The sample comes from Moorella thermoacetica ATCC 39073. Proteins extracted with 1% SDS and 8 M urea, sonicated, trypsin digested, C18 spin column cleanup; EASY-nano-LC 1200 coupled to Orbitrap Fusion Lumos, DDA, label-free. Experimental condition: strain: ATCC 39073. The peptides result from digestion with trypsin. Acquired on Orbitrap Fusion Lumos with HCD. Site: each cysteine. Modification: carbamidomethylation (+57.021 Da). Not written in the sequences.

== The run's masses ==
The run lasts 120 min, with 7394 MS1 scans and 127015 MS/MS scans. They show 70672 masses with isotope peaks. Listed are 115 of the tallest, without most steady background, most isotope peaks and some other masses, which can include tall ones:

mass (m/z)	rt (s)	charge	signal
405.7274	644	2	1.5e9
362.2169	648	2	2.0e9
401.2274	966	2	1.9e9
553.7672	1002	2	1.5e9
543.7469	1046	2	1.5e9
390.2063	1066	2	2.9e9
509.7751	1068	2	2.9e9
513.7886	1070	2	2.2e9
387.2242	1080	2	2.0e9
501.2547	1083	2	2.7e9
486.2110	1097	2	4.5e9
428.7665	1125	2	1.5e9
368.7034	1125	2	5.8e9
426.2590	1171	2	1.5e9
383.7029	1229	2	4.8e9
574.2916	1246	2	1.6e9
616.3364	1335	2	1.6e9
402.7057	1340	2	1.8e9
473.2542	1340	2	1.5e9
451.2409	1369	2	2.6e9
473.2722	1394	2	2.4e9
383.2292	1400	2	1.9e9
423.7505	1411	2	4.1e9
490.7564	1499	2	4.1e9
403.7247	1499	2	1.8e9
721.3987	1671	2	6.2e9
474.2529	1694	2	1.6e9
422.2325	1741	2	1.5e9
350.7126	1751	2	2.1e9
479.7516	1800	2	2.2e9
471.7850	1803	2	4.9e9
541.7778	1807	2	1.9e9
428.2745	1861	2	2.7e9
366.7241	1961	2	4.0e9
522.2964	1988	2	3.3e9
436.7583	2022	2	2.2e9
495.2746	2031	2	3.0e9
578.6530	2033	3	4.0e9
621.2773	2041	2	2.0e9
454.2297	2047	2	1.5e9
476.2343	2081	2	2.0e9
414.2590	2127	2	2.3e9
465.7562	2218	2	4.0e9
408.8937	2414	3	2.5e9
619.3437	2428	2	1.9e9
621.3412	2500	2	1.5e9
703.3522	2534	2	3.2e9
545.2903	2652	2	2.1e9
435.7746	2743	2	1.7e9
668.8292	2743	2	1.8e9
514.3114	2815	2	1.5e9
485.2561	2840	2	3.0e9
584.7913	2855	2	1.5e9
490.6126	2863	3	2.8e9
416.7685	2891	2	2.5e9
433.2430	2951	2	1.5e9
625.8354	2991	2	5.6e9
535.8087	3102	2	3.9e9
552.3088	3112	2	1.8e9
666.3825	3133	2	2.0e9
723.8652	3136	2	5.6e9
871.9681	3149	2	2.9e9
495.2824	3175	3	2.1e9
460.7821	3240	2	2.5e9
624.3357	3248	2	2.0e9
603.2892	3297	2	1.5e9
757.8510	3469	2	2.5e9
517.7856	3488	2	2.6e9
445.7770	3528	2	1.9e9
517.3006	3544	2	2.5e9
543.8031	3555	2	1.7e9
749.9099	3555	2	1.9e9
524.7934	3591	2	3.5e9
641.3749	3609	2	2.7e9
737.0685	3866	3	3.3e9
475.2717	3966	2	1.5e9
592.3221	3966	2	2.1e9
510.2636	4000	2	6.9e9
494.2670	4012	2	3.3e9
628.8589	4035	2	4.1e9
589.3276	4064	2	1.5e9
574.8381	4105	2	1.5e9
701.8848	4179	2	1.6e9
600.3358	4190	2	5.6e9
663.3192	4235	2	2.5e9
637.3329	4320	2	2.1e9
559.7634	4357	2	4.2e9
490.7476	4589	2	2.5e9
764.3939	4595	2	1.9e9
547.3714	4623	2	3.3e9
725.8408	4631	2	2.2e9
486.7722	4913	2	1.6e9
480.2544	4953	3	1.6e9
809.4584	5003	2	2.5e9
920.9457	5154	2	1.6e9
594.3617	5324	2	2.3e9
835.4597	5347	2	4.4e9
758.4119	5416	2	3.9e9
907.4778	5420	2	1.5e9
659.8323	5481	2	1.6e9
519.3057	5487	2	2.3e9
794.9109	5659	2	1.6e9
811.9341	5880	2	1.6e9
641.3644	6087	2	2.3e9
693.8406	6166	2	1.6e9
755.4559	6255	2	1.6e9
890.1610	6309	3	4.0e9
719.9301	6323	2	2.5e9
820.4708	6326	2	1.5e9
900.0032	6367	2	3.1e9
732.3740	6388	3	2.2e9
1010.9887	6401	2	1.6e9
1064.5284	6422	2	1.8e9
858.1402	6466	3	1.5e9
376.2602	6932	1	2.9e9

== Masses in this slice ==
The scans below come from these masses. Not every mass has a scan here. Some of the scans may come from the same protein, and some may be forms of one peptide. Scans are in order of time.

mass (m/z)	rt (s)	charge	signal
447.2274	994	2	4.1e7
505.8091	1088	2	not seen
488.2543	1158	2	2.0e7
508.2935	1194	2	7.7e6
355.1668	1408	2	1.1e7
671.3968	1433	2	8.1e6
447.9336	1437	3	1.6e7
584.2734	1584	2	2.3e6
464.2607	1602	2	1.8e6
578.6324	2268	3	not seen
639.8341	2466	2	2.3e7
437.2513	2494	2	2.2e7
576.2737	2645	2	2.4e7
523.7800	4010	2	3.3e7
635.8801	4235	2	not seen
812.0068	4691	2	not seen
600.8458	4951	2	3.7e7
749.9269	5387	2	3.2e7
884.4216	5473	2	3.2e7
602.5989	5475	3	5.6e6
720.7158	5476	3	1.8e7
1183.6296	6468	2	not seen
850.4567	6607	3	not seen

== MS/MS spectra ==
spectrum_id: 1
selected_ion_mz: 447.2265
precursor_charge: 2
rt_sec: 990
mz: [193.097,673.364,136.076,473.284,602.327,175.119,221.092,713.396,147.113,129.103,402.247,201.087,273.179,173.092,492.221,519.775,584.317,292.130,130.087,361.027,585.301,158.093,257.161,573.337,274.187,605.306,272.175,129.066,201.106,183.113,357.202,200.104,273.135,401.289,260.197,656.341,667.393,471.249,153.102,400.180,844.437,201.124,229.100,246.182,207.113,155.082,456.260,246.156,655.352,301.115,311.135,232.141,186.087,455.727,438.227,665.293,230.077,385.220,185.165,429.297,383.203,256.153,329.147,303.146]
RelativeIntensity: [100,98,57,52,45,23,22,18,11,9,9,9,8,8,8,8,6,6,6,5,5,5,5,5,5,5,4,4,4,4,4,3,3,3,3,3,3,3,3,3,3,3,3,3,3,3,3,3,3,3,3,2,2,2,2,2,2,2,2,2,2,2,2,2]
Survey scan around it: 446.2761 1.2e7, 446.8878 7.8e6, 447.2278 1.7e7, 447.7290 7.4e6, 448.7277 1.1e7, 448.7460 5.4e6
Labelled peaks:
136.076,imm Y
158.093,y1-17
173.092,internal AE-28
175.119,y1
193.097,a2
200.104,internal AQ
201.087,internal AE
221.092,b2
257.161,y2-17
274.187,y2
292.130,b3
311.135,internal EAQ-18
329.147,internal EAQ
385.220,y3-17
400.180,internal AEAQ
402.247,y3
438.227,precursor-18^2+
456.260,y4-17
473.284,y4
584.317,y5-18
585.301,y5-17
602.327,y5
655.352,y6-18
656.341,y6-17
673.364,y6
Possible peptides:
- GYAEAQVR (confidence 0.99)
Source protein: Oxalate oxidoreductase subunit delta (Moth_1593, Q2RI40)
Further peaks fit a co-eluting peptide: AGGDPPMPERPSK, charge 3, m/z 446.89; its peaks: b2 129.066, y1 147.113, b3 186.087, b4 301.115, y6 713.396, y7 844.437

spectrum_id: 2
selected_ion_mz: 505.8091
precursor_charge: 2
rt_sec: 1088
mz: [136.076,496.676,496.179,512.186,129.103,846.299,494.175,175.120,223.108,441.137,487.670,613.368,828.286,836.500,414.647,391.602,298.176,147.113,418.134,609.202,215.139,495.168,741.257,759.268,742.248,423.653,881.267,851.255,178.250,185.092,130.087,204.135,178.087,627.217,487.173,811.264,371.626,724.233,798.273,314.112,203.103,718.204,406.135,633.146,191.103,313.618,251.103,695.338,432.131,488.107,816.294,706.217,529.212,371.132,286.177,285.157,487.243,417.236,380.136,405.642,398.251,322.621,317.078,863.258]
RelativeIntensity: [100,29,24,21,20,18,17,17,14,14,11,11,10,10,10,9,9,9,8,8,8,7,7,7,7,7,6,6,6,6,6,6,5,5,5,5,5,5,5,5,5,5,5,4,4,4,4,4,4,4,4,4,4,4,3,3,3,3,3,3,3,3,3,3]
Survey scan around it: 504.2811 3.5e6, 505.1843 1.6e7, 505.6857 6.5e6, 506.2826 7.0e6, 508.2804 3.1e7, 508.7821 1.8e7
Labelled peaks:
175.120,y1
298.176,y5-18^2+
398.251,b3
613.368,y5
836.500,b7
Possible peptides:
- IQRPIIDR (confidence 0.70)
Source protein: Oxalate oxidoreductase subunit delta (Moth_1593, Q2RI40), if the peptide is right

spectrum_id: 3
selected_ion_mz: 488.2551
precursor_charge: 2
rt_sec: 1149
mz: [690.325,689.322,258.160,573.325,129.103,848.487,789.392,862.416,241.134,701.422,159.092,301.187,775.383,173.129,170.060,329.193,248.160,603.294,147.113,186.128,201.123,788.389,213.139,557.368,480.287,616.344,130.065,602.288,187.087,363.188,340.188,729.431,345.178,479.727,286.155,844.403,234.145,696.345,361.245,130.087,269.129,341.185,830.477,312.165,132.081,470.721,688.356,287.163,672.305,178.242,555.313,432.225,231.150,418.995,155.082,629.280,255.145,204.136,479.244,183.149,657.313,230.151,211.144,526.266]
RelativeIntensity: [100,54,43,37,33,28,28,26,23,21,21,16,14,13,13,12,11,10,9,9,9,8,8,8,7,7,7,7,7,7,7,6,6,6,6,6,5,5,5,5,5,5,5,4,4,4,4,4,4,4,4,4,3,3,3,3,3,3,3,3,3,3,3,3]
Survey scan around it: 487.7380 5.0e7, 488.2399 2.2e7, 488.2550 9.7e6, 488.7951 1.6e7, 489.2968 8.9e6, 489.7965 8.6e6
Labelled peaks:
129.103,y1-18
130.087,y1-17
147.113,y1
173.129,a2
201.123,b2
234.145,y2
287.163,y5^2+
340.188,internal PIE
345.178,y3-18
363.188,y3
479.244,precursor-18^2+
555.313,y5-18
573.325,y5
688.356,y6
775.383,y7
844.403,y8-18
862.416,y8
Possible peptides:
- ISSDPIESK (confidence 0.99)
Source protein: Oxalate oxidoreductase subunit delta (Moth_1593, Q2RI40)
Further peaks fit a co-eluting peptide: KFGSPVITK, charge 2, m/z 488.80; its peaks: y2 248.160, y3 361.245, y5 557.368, b6 616.344, y7 701.422, b7 729.431, b8 830.477, y8 848.487

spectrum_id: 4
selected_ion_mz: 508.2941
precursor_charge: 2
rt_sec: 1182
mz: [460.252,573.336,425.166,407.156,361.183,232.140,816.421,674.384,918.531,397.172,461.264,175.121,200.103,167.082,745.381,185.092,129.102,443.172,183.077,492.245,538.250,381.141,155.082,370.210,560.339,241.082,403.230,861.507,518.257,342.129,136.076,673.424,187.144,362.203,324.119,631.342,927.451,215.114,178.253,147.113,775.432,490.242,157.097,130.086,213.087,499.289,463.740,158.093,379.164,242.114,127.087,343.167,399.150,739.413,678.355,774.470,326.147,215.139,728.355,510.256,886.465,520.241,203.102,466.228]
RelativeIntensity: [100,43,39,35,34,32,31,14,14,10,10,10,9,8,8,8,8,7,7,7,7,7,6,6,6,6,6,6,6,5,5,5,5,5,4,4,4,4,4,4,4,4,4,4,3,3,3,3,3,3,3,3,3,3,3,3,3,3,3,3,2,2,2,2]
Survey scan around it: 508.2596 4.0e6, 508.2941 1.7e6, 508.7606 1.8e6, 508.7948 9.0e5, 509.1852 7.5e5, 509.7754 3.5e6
Labelled peaks:
127.087,a2
129.102,y1-18
130.086,y1-17
147.113,y1
155.082,b2
242.114,b3
362.203,y3
499.289,precursor-18^2+
560.339,y5
673.424,y6
774.470,y7
861.507,y8
918.531,y9
Possible peptides:
- PGSTLVVNTK (confidence 0.90)
Source protein: Oxalate oxidoreductase subunit delta (Moth_1593, Q2RI40)

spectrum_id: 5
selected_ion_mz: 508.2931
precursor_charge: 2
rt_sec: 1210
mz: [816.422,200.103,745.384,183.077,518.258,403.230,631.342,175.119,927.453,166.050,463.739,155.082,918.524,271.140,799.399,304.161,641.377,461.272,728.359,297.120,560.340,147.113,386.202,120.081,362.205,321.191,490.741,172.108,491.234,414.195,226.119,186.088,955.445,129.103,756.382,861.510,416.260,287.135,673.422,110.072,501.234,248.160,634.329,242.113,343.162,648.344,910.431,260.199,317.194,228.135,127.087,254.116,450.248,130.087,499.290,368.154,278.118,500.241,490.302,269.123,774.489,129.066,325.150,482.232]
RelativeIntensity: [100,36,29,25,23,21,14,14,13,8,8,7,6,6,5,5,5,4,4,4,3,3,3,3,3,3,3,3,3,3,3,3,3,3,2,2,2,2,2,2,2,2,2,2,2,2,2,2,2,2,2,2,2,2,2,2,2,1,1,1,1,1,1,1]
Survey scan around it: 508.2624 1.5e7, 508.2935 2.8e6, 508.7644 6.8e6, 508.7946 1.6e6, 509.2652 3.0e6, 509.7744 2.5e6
Same precursor as scan 4 and at about the same time. The peaks in common include scan 4's b2, b3, y1, y3, y5, y6, y8 and y9.
Labelled peaks:
127.087,a2
129.103,y1-18
130.087,y1-17
147.113,y1
155.082,b2
242.113,b3
248.160,y2
325.150,b4-18
343.162,b4
362.205,y3
461.272,y4
499.290,precursor-18^2+
560.340,y5
673.422,y6
861.510,y8
918.524,y9
Possible peptides:
- PGSTLVVNTK (confidence 0.90)
Source protein: Oxalate oxidoreductase subunit delta (Moth_1593, Q2RI40)

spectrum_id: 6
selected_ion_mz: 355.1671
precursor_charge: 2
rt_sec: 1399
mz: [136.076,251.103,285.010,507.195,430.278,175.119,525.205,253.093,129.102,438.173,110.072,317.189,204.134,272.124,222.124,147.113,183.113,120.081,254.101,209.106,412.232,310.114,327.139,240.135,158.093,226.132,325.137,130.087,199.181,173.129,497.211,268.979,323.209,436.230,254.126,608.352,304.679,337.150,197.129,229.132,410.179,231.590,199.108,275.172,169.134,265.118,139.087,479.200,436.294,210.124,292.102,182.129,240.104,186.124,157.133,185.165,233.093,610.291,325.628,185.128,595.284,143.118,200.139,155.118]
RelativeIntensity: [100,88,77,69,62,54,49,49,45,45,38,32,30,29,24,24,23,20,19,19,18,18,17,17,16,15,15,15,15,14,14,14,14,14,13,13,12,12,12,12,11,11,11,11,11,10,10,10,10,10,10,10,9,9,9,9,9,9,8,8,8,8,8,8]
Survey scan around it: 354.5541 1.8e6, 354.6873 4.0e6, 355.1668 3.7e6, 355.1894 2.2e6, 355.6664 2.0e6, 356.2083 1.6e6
Labelled peaks: nothing assigned
Possible peptides: none found

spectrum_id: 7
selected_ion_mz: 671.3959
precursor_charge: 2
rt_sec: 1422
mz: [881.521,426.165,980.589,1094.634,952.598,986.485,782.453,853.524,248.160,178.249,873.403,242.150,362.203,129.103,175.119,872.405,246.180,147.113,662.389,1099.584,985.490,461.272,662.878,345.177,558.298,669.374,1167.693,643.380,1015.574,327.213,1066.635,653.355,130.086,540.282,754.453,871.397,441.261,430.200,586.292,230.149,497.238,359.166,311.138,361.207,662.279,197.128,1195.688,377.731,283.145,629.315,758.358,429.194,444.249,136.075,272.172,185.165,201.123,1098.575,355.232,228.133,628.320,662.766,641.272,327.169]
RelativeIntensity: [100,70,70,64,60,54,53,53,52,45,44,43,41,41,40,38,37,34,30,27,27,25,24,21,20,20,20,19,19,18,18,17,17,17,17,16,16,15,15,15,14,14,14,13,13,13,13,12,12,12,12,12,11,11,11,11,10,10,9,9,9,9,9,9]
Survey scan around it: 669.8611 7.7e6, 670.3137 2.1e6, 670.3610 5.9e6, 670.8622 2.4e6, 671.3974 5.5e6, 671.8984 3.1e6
Relative to scan 5, the neutral mass is about 326.21 Da heavier. Shared peaks include scan 5's y1, y2, y3 and y4. Moved by the same mass: scan 5's b4 to 669.374 (b7 here).
Labelled peaks:
129.103,y1-18
130.086,y1-17
147.113,y1
230.149,y2-18
248.160,y2
327.213,b3
345.177,y3-17
362.203,y3
441.261,b9^2+
444.249,y4-17
461.272,y4
662.389,precursor-18^2+
662.878,precursor-17^2+
669.374,b7
754.453,a8
782.453,b8
853.524,a9
881.521,b9
952.598,a10
980.589,b10
1015.574,y10
1066.635,a11
1094.634,b11
1167.693,a12
1195.688,b12
Possible peptides:
- GIRPGSTLVVNTK (confidence 0.99)
Source protein: Oxalate oxidoreductase subunit delta (Moth_1593, Q2RI40)

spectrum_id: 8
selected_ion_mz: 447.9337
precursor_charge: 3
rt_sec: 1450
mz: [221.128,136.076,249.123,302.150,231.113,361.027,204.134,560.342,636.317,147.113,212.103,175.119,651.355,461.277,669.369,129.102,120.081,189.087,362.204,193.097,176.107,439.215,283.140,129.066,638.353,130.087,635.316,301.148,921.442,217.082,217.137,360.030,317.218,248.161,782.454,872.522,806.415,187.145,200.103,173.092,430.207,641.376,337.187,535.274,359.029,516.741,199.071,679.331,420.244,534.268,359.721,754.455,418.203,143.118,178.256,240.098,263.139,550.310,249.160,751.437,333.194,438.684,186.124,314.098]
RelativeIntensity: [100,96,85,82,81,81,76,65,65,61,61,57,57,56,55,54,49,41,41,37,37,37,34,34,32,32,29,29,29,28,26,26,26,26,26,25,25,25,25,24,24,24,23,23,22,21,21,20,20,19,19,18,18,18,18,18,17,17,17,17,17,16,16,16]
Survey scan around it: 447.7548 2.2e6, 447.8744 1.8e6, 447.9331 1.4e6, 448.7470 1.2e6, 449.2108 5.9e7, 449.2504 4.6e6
The same neutral mass as scan 7, at another charge and at about the same time. Recurring here: scan 7's b7, b8, y1, y2, y3 and y4.
Labelled peaks:
129.102,y1-18
130.087,y1-17
143.118,a2
147.113,y1
173.092,y3-17^2+
248.161,y2
362.204,y3
461.277,y4
550.310,b6-18
560.342,y5
641.376,a7
651.355,b7-18
669.369,b7
754.455,a8
782.454,b8
Possible peptides:
- GIRPGSTLVVNTK (confidence 0.99)
Source protein: Oxalate oxidoreductase subunit delta (Moth_1593, Q2RI40)

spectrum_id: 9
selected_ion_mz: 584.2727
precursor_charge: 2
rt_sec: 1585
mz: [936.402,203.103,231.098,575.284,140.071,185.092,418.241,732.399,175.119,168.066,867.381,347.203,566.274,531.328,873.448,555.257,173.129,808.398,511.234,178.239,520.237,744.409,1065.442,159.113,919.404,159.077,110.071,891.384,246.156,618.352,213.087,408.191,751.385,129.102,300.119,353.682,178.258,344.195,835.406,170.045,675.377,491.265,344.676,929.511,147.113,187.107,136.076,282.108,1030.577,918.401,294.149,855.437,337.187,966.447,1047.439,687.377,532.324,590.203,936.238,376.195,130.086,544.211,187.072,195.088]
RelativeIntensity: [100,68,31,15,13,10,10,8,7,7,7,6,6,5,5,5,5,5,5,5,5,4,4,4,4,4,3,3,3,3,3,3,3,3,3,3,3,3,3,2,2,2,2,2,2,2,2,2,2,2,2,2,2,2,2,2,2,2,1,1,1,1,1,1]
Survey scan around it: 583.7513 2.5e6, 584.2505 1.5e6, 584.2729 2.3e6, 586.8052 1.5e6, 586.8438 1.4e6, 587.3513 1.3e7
Labelled peaks:
129.102,y1-18
130.086,y1-17
147.113,y1
203.103,a2
213.087,b2-18
231.098,b2
294.149,y2
344.195,y3-64
376.195,y6^2+
408.191,y3
491.265,y4-64
555.257,y4
744.409,y7-64
751.385,y6
808.398,y7
873.448,y8-64
Possible peptides:
- TEEGPVFNM(ox)K (confidence 0.99)
Source protein: Oxalate oxidoreductase subunit delta (Moth_1593, Q2RI40)

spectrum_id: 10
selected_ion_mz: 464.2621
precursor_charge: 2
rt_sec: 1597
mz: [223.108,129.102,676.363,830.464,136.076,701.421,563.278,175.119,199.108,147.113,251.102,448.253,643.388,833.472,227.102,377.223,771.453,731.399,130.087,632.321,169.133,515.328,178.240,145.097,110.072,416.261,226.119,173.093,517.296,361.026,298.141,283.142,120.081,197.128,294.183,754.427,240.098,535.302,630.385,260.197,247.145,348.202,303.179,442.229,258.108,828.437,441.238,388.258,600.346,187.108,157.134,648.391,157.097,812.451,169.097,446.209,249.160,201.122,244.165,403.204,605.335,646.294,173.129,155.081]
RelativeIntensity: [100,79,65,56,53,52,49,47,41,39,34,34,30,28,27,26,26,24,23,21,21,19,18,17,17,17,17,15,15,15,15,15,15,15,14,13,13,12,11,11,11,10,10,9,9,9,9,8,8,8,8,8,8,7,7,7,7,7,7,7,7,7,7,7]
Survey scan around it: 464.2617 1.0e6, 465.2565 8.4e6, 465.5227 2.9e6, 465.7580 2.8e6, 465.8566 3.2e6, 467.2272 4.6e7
Labelled peaks:
169.133,a2
175.119,y1
197.128,b2
303.179,y2
632.321,y5
731.399,y6
828.437,y7
Possible peptides:
- VPVTMPQR (confidence 0.75)
- PELSSPAVK (confidence 0.05)
Source protein: Glutamate 2,3-aminomutase (Moth_0457, Q2RLA1), if the peptide is right
Further peaks fit a co-eluting peptide: GVQQVLQR, charge 2, m/z 464.27; its peaks: b2 157.097, y3 416.261, y4 515.328, y5 643.388, y6 771.453

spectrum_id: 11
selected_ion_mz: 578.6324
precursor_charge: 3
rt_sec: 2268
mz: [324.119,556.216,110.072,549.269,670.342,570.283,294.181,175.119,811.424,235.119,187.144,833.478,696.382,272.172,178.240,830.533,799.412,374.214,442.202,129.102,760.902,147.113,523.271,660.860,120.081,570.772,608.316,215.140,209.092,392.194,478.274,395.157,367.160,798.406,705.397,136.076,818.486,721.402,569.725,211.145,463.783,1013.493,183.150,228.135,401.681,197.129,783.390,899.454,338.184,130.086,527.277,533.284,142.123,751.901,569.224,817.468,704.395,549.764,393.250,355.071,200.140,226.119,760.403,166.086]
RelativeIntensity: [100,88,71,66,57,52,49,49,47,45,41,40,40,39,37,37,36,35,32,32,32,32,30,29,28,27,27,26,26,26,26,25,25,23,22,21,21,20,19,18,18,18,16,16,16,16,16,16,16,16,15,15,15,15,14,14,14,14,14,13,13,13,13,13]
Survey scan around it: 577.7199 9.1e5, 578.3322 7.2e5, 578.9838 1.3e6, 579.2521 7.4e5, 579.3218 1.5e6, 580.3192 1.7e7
Labelled peaks:
110.072,imm H
120.081,imm F
136.076,imm Y
175.119,y1
235.119,b2
272.172,y2
523.271,y4
608.316,b5
670.342,y5
721.402,b6
798.406,y6
899.454,y7
1013.493,y8
Possible peptides:
- HPPIYLNTQFNHPR (confidence 0.99)
Source protein: Glutamate 2,3-aminomutase (Moth_0457, Q2RLA1)

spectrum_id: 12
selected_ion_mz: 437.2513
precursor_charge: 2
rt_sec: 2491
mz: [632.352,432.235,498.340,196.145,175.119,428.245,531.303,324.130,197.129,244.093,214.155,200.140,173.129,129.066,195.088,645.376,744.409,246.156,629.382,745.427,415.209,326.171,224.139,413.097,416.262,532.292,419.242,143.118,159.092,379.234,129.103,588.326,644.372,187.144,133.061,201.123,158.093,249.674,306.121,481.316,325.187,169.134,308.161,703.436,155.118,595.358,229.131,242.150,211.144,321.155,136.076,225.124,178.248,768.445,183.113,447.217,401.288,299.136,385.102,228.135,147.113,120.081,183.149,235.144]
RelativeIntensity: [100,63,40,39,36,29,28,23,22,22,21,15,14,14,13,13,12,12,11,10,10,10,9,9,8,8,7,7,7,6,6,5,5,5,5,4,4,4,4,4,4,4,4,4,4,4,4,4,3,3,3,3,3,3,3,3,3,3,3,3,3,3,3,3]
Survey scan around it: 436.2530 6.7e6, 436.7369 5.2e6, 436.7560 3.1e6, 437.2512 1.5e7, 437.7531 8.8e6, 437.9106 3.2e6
Labelled peaks:
158.093,y1-17
159.092,imm W
173.129,internal TV-28
175.119,y1
183.113,internal TV-18
201.123,internal TV
214.155,a2
224.139,b2-18
225.124,b2-17
229.131,y2-17
242.150,b2
246.156,y2
325.187,b3-18
326.171,b3-17
415.209,y3-17
428.245,precursor-18^2+
432.235,y3
531.303,y4
632.352,y5
Possible peptides:
- QITVWAR (confidence 0.99)
Source protein: Oxalate oxidoreductase subunit delta (Moth_1593, Q2RI40)

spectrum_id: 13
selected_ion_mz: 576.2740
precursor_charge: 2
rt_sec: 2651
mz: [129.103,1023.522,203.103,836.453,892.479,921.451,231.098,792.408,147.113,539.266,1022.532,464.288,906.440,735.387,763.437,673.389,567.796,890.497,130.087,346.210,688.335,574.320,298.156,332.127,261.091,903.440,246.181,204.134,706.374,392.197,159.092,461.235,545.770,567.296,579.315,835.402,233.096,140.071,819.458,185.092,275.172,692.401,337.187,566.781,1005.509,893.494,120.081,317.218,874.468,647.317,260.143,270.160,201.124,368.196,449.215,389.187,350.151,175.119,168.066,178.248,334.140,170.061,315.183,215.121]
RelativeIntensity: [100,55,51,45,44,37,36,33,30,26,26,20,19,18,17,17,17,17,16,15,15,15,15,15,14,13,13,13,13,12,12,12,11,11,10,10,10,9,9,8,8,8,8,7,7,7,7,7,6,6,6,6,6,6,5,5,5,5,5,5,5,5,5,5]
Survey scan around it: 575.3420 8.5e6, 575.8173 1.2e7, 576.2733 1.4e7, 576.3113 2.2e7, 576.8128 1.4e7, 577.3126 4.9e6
Relative to scan 9, the neutral mass is about 16.00 Da lighter. Shared peaks include that scan's b2 and y1. Moved by the same mass, divided by the ion's charge: that scan's y3 to 392.197, y4 to 539.266, y6 to 735.387, y6^2+ to 368.196, y7 to 792.408.
Labelled peaks:
120.081,imm F
129.103,y1-18
130.087,y1-17
147.113,y1
203.103,a2
231.098,b2
368.196,y6^2+
392.197,y3
539.266,y4
735.387,y6
792.408,y7
903.440,y8-18
921.451,y8
Possible peptides:
- TEEGPVFNMK (confidence 0.99)
Source protein: Oxalate oxidoreductase subunit delta (Moth_1593, Q2RI40)
Further peaks fit a co-eluting peptide: KMEAIDFAVK, charge 2, m/z 576.31; its peaks: y2 246.181, b2 260.143, y3 317.218, b3 389.187, y4 464.288, y5 579.315, b6 688.335, y6 692.401, y7 763.437, b7 835.402, y8 892.479, b8 906.440, b9 1005.509, y9 1023.522

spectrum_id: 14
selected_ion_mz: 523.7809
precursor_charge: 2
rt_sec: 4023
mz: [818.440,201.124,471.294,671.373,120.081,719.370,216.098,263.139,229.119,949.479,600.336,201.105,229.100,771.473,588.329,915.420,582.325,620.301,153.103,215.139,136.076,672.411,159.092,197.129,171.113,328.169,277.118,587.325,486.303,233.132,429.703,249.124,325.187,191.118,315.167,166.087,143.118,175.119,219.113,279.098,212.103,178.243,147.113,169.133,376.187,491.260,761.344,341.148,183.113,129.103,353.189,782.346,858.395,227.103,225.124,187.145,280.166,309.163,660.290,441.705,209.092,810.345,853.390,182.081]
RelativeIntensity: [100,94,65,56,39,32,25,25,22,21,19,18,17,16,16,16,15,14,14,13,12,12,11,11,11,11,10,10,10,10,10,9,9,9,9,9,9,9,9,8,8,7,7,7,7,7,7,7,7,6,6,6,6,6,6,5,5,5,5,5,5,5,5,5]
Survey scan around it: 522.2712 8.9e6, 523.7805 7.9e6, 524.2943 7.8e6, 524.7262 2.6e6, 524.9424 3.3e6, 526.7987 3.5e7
Labelled peaks:
120.081,imm F
129.103,y1-18
147.113,y1
191.118,internal FA-28
201.124,a2
209.092,internal EP-18
212.103,internal PN
219.113,internal FA
227.103,internal EP
229.119,b2
325.187,internal PNL
341.148,internal EPN
376.187,b3
471.294,y4
582.325,y5-18
600.336,y5
671.373,y6
818.440,y7
Possible peptides:
- DLFAEPNLK (confidence 0.99)
Source protein: Oxalate oxidoreductase subunit delta (Moth_1593, Q2RI40)

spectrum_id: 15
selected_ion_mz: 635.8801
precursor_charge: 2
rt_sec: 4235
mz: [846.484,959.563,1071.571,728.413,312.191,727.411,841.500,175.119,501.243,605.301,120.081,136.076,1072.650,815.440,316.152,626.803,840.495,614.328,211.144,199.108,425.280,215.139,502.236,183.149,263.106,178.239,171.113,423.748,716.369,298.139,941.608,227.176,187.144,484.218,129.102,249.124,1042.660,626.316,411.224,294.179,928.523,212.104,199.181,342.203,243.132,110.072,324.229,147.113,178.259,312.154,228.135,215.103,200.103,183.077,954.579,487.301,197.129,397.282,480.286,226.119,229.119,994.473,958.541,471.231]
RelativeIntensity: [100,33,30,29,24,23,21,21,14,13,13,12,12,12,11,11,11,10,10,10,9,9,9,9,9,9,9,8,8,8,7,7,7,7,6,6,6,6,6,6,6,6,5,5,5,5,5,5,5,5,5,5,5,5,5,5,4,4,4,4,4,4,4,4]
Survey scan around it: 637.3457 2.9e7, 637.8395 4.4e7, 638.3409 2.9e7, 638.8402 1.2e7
Labelled peaks:
136.076,imm Y
171.113,a2
175.119,y1
199.108,b2
294.179,b3-18
312.191,b3
324.229,internal PIL
397.282,a4
423.748,y7^2+
425.280,b4
480.286,y8^2+
846.484,y7
959.563,y8
1072.650,y9
Possible peptides:
- TPILPQYVIAR (confidence 0.90)
Source protein: Glutamate 2,3-aminomutase (Moth_0457, Q2RLA1)
Further peaks fit a co-eluting peptide: VDTLIIIPNDR, charge 2, m/z 634.86; its peaks: b2 215.103, b3 316.152, y4 501.243, y5 614.328, y6 727.411, y7 840.495

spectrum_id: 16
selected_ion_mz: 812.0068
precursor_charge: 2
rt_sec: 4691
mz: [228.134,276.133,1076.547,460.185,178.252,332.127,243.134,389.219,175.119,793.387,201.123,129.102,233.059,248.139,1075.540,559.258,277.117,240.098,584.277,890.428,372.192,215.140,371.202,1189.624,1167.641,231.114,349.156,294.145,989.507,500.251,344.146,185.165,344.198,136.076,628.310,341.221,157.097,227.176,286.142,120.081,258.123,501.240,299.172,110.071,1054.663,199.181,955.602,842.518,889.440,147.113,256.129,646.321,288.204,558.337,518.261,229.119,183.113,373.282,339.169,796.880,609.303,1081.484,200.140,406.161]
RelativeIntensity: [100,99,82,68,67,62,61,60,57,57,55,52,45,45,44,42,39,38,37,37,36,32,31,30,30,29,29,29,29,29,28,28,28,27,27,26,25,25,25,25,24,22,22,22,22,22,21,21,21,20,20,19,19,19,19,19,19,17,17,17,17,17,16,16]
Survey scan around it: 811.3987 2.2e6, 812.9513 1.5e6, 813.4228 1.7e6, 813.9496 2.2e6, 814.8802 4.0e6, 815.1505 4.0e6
Labelled peaks:
129.102,y1-18
147.113,y1
185.165,a2
341.221,b3
373.282,y3
842.518,y8
955.602,y9
1054.663,y10
Possible peptides:
- LVQAGVVLGNQAVLLK isolated at M+1 (confidence 0.80)
Source protein: Glutamate 2,3-aminomutase (Moth_0457, Q2RLA1), if the peptide is right

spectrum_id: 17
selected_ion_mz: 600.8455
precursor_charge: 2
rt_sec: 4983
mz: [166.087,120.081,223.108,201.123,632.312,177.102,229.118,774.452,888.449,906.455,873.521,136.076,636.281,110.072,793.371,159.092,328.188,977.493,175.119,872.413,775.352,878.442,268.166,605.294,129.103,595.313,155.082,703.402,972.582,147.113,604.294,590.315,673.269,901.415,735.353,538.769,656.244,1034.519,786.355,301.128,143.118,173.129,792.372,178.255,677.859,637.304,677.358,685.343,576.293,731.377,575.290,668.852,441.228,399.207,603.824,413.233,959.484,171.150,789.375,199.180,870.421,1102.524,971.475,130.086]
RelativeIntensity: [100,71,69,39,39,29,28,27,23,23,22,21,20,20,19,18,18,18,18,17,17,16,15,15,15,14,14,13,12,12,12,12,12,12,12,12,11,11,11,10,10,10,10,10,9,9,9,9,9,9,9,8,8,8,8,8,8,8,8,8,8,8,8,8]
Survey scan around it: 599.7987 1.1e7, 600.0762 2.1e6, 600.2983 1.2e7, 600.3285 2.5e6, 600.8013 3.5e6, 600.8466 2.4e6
Labelled peaks:
129.103,y1-18
130.086,y1-17
147.113,y1
201.123,a2
229.118,b2
328.188,b3
590.315,y6
703.402,y7
873.521,y9
972.582,y10
Possible peptides:
- DIVVALTEAAAK (confidence 0.90)
Source protein: Oxalate oxidoreductase subunit delta (Moth_1593, Q2RI40)
Further peaks fit a co-eluting peptide: WAYHDILEPGIMVHVSETGDK, charge 4, m/z 600.04; its peaks: y7 735.353, b6 786.355, y8 872.413, y10 1102.524

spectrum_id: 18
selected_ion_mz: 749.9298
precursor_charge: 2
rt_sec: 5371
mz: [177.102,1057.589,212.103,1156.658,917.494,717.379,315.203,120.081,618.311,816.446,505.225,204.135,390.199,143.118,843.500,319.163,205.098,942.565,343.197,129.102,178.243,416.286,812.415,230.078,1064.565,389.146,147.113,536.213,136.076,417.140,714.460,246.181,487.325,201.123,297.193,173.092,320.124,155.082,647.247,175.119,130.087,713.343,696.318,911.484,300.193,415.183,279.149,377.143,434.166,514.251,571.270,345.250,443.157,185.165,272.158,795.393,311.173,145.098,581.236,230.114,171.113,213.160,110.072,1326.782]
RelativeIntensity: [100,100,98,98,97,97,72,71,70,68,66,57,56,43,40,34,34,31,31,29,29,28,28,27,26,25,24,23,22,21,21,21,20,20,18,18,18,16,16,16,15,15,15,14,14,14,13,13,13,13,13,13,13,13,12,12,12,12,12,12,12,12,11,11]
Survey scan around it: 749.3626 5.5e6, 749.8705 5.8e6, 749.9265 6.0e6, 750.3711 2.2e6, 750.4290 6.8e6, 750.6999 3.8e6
Labelled peaks:
129.102,y1-18
130.087,y1-17
145.098,a2
147.113,y1
155.082,b2-18
173.092,b2
212.103,b3-18
230.114,b3
246.181,y2
315.203,a4
343.197,b4
345.250,y3
416.286,y4
487.325,y5
714.460,y7
843.500,y8
942.565,y9
1057.589,y10
1156.658,y11
Possible peptides:
- ATGIVDVENLAAVVK (confidence 0.99)
Source protein: Oxalate oxidoreductase subunit delta (Moth_1593, Q2RI40)
Further peaks fit a co-eluting peptide: GFDNFTVVLDADGK, charge 2, m/z 749.36; its peaks: y2 204.135, b2 205.098, y3 319.163, b3 320.124, y4 390.199, b4 434.166, y5 505.225, b5 581.236, y6 618.311, y7 717.379, y8 816.446, y9 917.494, y10 1064.565

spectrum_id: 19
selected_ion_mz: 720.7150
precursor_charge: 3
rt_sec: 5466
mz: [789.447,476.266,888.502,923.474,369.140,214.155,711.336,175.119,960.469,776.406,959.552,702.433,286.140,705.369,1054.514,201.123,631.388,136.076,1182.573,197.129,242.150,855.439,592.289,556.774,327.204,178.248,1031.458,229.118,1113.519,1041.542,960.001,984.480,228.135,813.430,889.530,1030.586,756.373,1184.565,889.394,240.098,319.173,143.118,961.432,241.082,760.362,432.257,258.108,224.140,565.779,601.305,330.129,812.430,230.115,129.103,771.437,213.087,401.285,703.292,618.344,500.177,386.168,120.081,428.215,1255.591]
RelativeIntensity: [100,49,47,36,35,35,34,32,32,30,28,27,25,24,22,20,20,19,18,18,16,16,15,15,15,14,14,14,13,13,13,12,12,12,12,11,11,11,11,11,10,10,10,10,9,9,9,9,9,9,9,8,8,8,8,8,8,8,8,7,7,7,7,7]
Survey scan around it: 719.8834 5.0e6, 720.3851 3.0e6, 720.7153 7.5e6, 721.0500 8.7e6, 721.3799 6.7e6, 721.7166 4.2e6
Labelled peaks:
175.119,y1
201.123,internal VE-28
214.155,a2
224.140,b2-18
229.118,internal VE
242.150,b2
330.129,internal EEA
401.285,y3
428.215,b8-17^2+
556.774,b10-18^2+
565.779,b10^2+
592.289,b11-18^2+
601.305,b11^2+
631.388,y5
756.373,b7-17
771.437,y7-18
789.447,y7
855.439,b8-17
888.502,y8
959.552,y9
960.001,y18^2+
984.480,b9-17
1030.586,y10
1113.519,b10-17
1184.565,b11-17
1255.591,b12-17
Possible peptides:
- QLPPHEAVEEAAVSATELLR (confidence 0.90)
Source protein: Oxalate oxidoreductase subunit delta (Moth_1593, Q2RI40)
Further peaks fit a co-eluting peptide: QEQMFASWLSGR, charge 2, m/z 720.34; its peaks: b2 258.108, y3 319.173, b3 386.168, y4 432.257, y6 705.369, y7 776.406, y8 923.474, y9 1054.514, y10 1182.573

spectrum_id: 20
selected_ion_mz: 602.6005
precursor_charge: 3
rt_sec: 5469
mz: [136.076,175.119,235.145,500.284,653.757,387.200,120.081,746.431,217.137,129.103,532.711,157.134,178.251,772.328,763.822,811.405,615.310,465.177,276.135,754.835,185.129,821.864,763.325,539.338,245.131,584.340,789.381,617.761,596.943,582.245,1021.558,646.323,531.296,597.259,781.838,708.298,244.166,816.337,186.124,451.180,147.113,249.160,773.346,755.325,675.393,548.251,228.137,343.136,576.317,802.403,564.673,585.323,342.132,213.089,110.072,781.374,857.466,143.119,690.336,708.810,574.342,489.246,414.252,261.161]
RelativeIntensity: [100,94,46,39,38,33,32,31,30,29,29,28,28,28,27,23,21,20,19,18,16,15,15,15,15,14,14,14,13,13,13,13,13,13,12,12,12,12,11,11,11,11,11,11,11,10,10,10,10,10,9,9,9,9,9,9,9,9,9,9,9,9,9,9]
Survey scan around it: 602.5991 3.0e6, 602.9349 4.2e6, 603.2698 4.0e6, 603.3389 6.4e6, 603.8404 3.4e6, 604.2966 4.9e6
Labelled peaks:
136.076,imm Y
175.119,y1
235.145,a2
245.131,b2-18
387.200,y3
500.284,y4
615.310,y5
708.298,y11^2+
763.325,y12-18^2+
763.822,y12-17^2+
772.328,y12^2+
821.864,y13^2+
Possible peptides:
- YVQAWENYVDLPDR, carrying a calcium ion in place of two protons (+37.947 Da) at an undetermined site (confidence 0.90)
Source protein: Oxalate oxidoreductase subunit delta (Moth_1593, Q2RI40)

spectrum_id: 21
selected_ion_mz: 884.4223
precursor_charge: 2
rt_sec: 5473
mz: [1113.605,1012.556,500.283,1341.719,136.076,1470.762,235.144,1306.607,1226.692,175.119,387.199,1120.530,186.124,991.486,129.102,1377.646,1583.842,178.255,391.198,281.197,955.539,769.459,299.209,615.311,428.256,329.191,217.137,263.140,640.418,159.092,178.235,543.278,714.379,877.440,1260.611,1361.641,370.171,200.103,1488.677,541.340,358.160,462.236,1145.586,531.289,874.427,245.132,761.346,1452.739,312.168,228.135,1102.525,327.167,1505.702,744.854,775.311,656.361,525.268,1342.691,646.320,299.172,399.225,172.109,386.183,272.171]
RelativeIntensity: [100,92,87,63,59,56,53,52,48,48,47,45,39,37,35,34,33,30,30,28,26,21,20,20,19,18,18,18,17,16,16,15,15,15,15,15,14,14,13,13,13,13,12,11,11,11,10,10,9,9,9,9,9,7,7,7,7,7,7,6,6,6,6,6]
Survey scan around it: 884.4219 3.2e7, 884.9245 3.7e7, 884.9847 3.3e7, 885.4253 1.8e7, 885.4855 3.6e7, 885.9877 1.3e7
Compared with scan 20, this peptide measures about 37.95 Da lighter. Shared peaks include scan 20's y1, y3, y4 and y5.
Labelled peaks:
136.076,imm Y
159.092,imm W
172.109,internal QA-28
175.119,y1
200.103,internal QA
228.135,internal VQ
235.144,a2
245.132,b2-18
263.140,b2
299.172,internal VQA
370.171,y3-17
386.183,internal QAW
387.199,y3
391.198,b3
462.236,b4
500.283,y4
615.311,y5
714.379,y6
877.440,y7
991.486,y8
1102.525,y9-18
1120.530,y9
1306.607,y10
1377.646,y11
1488.677,y12-17
1505.702,y12
Possible peptides:
- YVQAWENYVDLPDR (confidence 0.99)
Source protein: Oxalate oxidoreductase subunit delta (Moth_1593, Q2RI40)
Further peaks fit a co-eluting peptide: GKLEDLTGWEVIVGPR, charge 2, m/z 884.98; its peaks: b2 186.124, y2 272.171, b3 299.209, y3 329.191, b5 543.278, y6 640.418, b6 656.361, y7 769.459, y8 955.539, y9 1012.556, y10 1113.605, y11 1226.692, y12 1341.719, y13 1470.762, y14 1583.842

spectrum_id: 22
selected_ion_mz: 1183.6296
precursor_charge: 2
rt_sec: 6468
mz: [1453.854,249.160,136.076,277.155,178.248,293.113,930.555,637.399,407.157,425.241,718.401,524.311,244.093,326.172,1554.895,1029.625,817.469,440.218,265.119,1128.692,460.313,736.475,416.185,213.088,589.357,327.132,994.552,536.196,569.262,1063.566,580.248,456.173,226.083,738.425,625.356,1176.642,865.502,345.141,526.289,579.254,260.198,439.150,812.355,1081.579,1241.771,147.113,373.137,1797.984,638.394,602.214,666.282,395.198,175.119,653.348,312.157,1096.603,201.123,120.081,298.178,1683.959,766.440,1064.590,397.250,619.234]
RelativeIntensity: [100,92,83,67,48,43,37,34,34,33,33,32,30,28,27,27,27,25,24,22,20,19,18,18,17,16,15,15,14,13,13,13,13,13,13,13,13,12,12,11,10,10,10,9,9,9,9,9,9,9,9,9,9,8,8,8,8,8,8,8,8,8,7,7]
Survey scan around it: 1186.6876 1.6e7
Labelled peaks:
136.076,imm Y
147.113,y1
201.123,internal SL
213.088,internal PD
226.083,internal EN-18
244.093,internal EN
249.160,a2
260.198,y2
265.119,internal YE-28
277.155,b2
293.113,internal YE
326.172,internal PDI
327.132,internal NET-18
345.141,internal NET
373.137,internal ENE
407.157,internal YEN
425.241,internal PDIV
440.218,b3
460.313,y4
524.311,internal PDIVV
536.196,internal YENE
569.262,b4
589.357,y5
666.282,b5-17
718.401,y6
812.355,b6
817.469,y7
930.555,y8
1029.625,y9
1128.692,y10
1241.771,y11
1453.854,y13
1554.895,y14
1683.959,y15
1797.984,y16
Possible peptides:
- YIYENETPDIVVLVEESLIK (confidence 0.99)
Source protein: Oxalate oxidoreductase subunit delta (Moth_1593, Q2RI40)

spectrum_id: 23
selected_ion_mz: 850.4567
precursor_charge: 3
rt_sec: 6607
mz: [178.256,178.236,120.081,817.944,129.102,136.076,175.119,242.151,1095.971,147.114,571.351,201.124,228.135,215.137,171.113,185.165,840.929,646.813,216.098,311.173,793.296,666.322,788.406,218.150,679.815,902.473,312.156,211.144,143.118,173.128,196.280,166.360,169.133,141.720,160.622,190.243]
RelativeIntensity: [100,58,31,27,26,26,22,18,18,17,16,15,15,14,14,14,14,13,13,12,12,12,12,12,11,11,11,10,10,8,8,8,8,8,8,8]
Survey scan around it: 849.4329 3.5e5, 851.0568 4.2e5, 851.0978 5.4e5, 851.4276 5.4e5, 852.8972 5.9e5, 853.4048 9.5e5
Labelled peaks: nothing assigned
Possible peptides: no reliable match

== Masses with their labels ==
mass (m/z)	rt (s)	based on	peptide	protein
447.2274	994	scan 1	GYAEAQVR	Moth_1593
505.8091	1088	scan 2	IQRPIIDR (uncertain)	Moth_1593, if the peptide is right
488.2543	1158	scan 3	ISSDPIESK	Moth_1593
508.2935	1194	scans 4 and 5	PGSTLVVNTK	Moth_1593
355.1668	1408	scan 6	unassigned	-
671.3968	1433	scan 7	GIRPGSTLVVNTK	Moth_1593
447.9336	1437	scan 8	GIRPGSTLVVNTK	Moth_1593
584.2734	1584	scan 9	TEEGPVFNM(ox)K	Moth_1593
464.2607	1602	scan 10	VPVTMPQR (uncertain)	Glutamate 2,3-aminomutase (Q2RLA1), if the peptide is right
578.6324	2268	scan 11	HPPIYLNTQFNHPR	Glutamate 2,3-aminomutase (Q2RLA1)
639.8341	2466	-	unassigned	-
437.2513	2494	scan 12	QITVWAR	Moth_1593
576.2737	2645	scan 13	TEEGPVFNMK	Moth_1593
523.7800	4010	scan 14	DLFAEPNLK	Moth_1593
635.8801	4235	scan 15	TPILPQYVIAR	Glutamate 2,3-aminomutase (Q2RLA1)
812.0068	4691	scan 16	LVQAGVVLGNQAVLLK isolated at M+1 (uncertain)	Glutamate 2,3-aminomutase (Q2RLA1), if the peptide is right
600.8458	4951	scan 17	DIVVALTEAAAK	Moth_1593
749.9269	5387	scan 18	ATGIVDVENLAAVVK	Moth_1593
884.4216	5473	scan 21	YVQAWENYVDLPDR	Moth_1593
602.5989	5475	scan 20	YVQAWENYVDLPDR + a calcium ion in place of two protons (+37.947 Da) (site open)	Moth_1593
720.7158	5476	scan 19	QLPPHEAVEEAAVSATELLR	Moth_1593
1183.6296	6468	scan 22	YIYENETPDIVVLVEESLIK	Moth_1593
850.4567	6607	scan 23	unassigned	-

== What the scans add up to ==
- Scans 1, 3, 4, 5, 7, 8, 9, 12, 13, 14, 17, 18, 19, 20, 21 and 22: 12 peptides of Oxalate oxidoreductase subunit delta (Moth_1593, Q2RI40). These scans cover residues 5-20, 30-41, 45-58, 69-97, 104-116, 177-191, 199-226 and 279-288 of its 315 residues. Scan 2 may belong here too.
- Scans 11 and 15: 2 peptides of Glutamate 2,3-aminomutase (Moth_0457, Q2RLA1). These scans cover residues 262-275 and 378-388 of its 415 residues. Scans 10 and 16 may belong here too.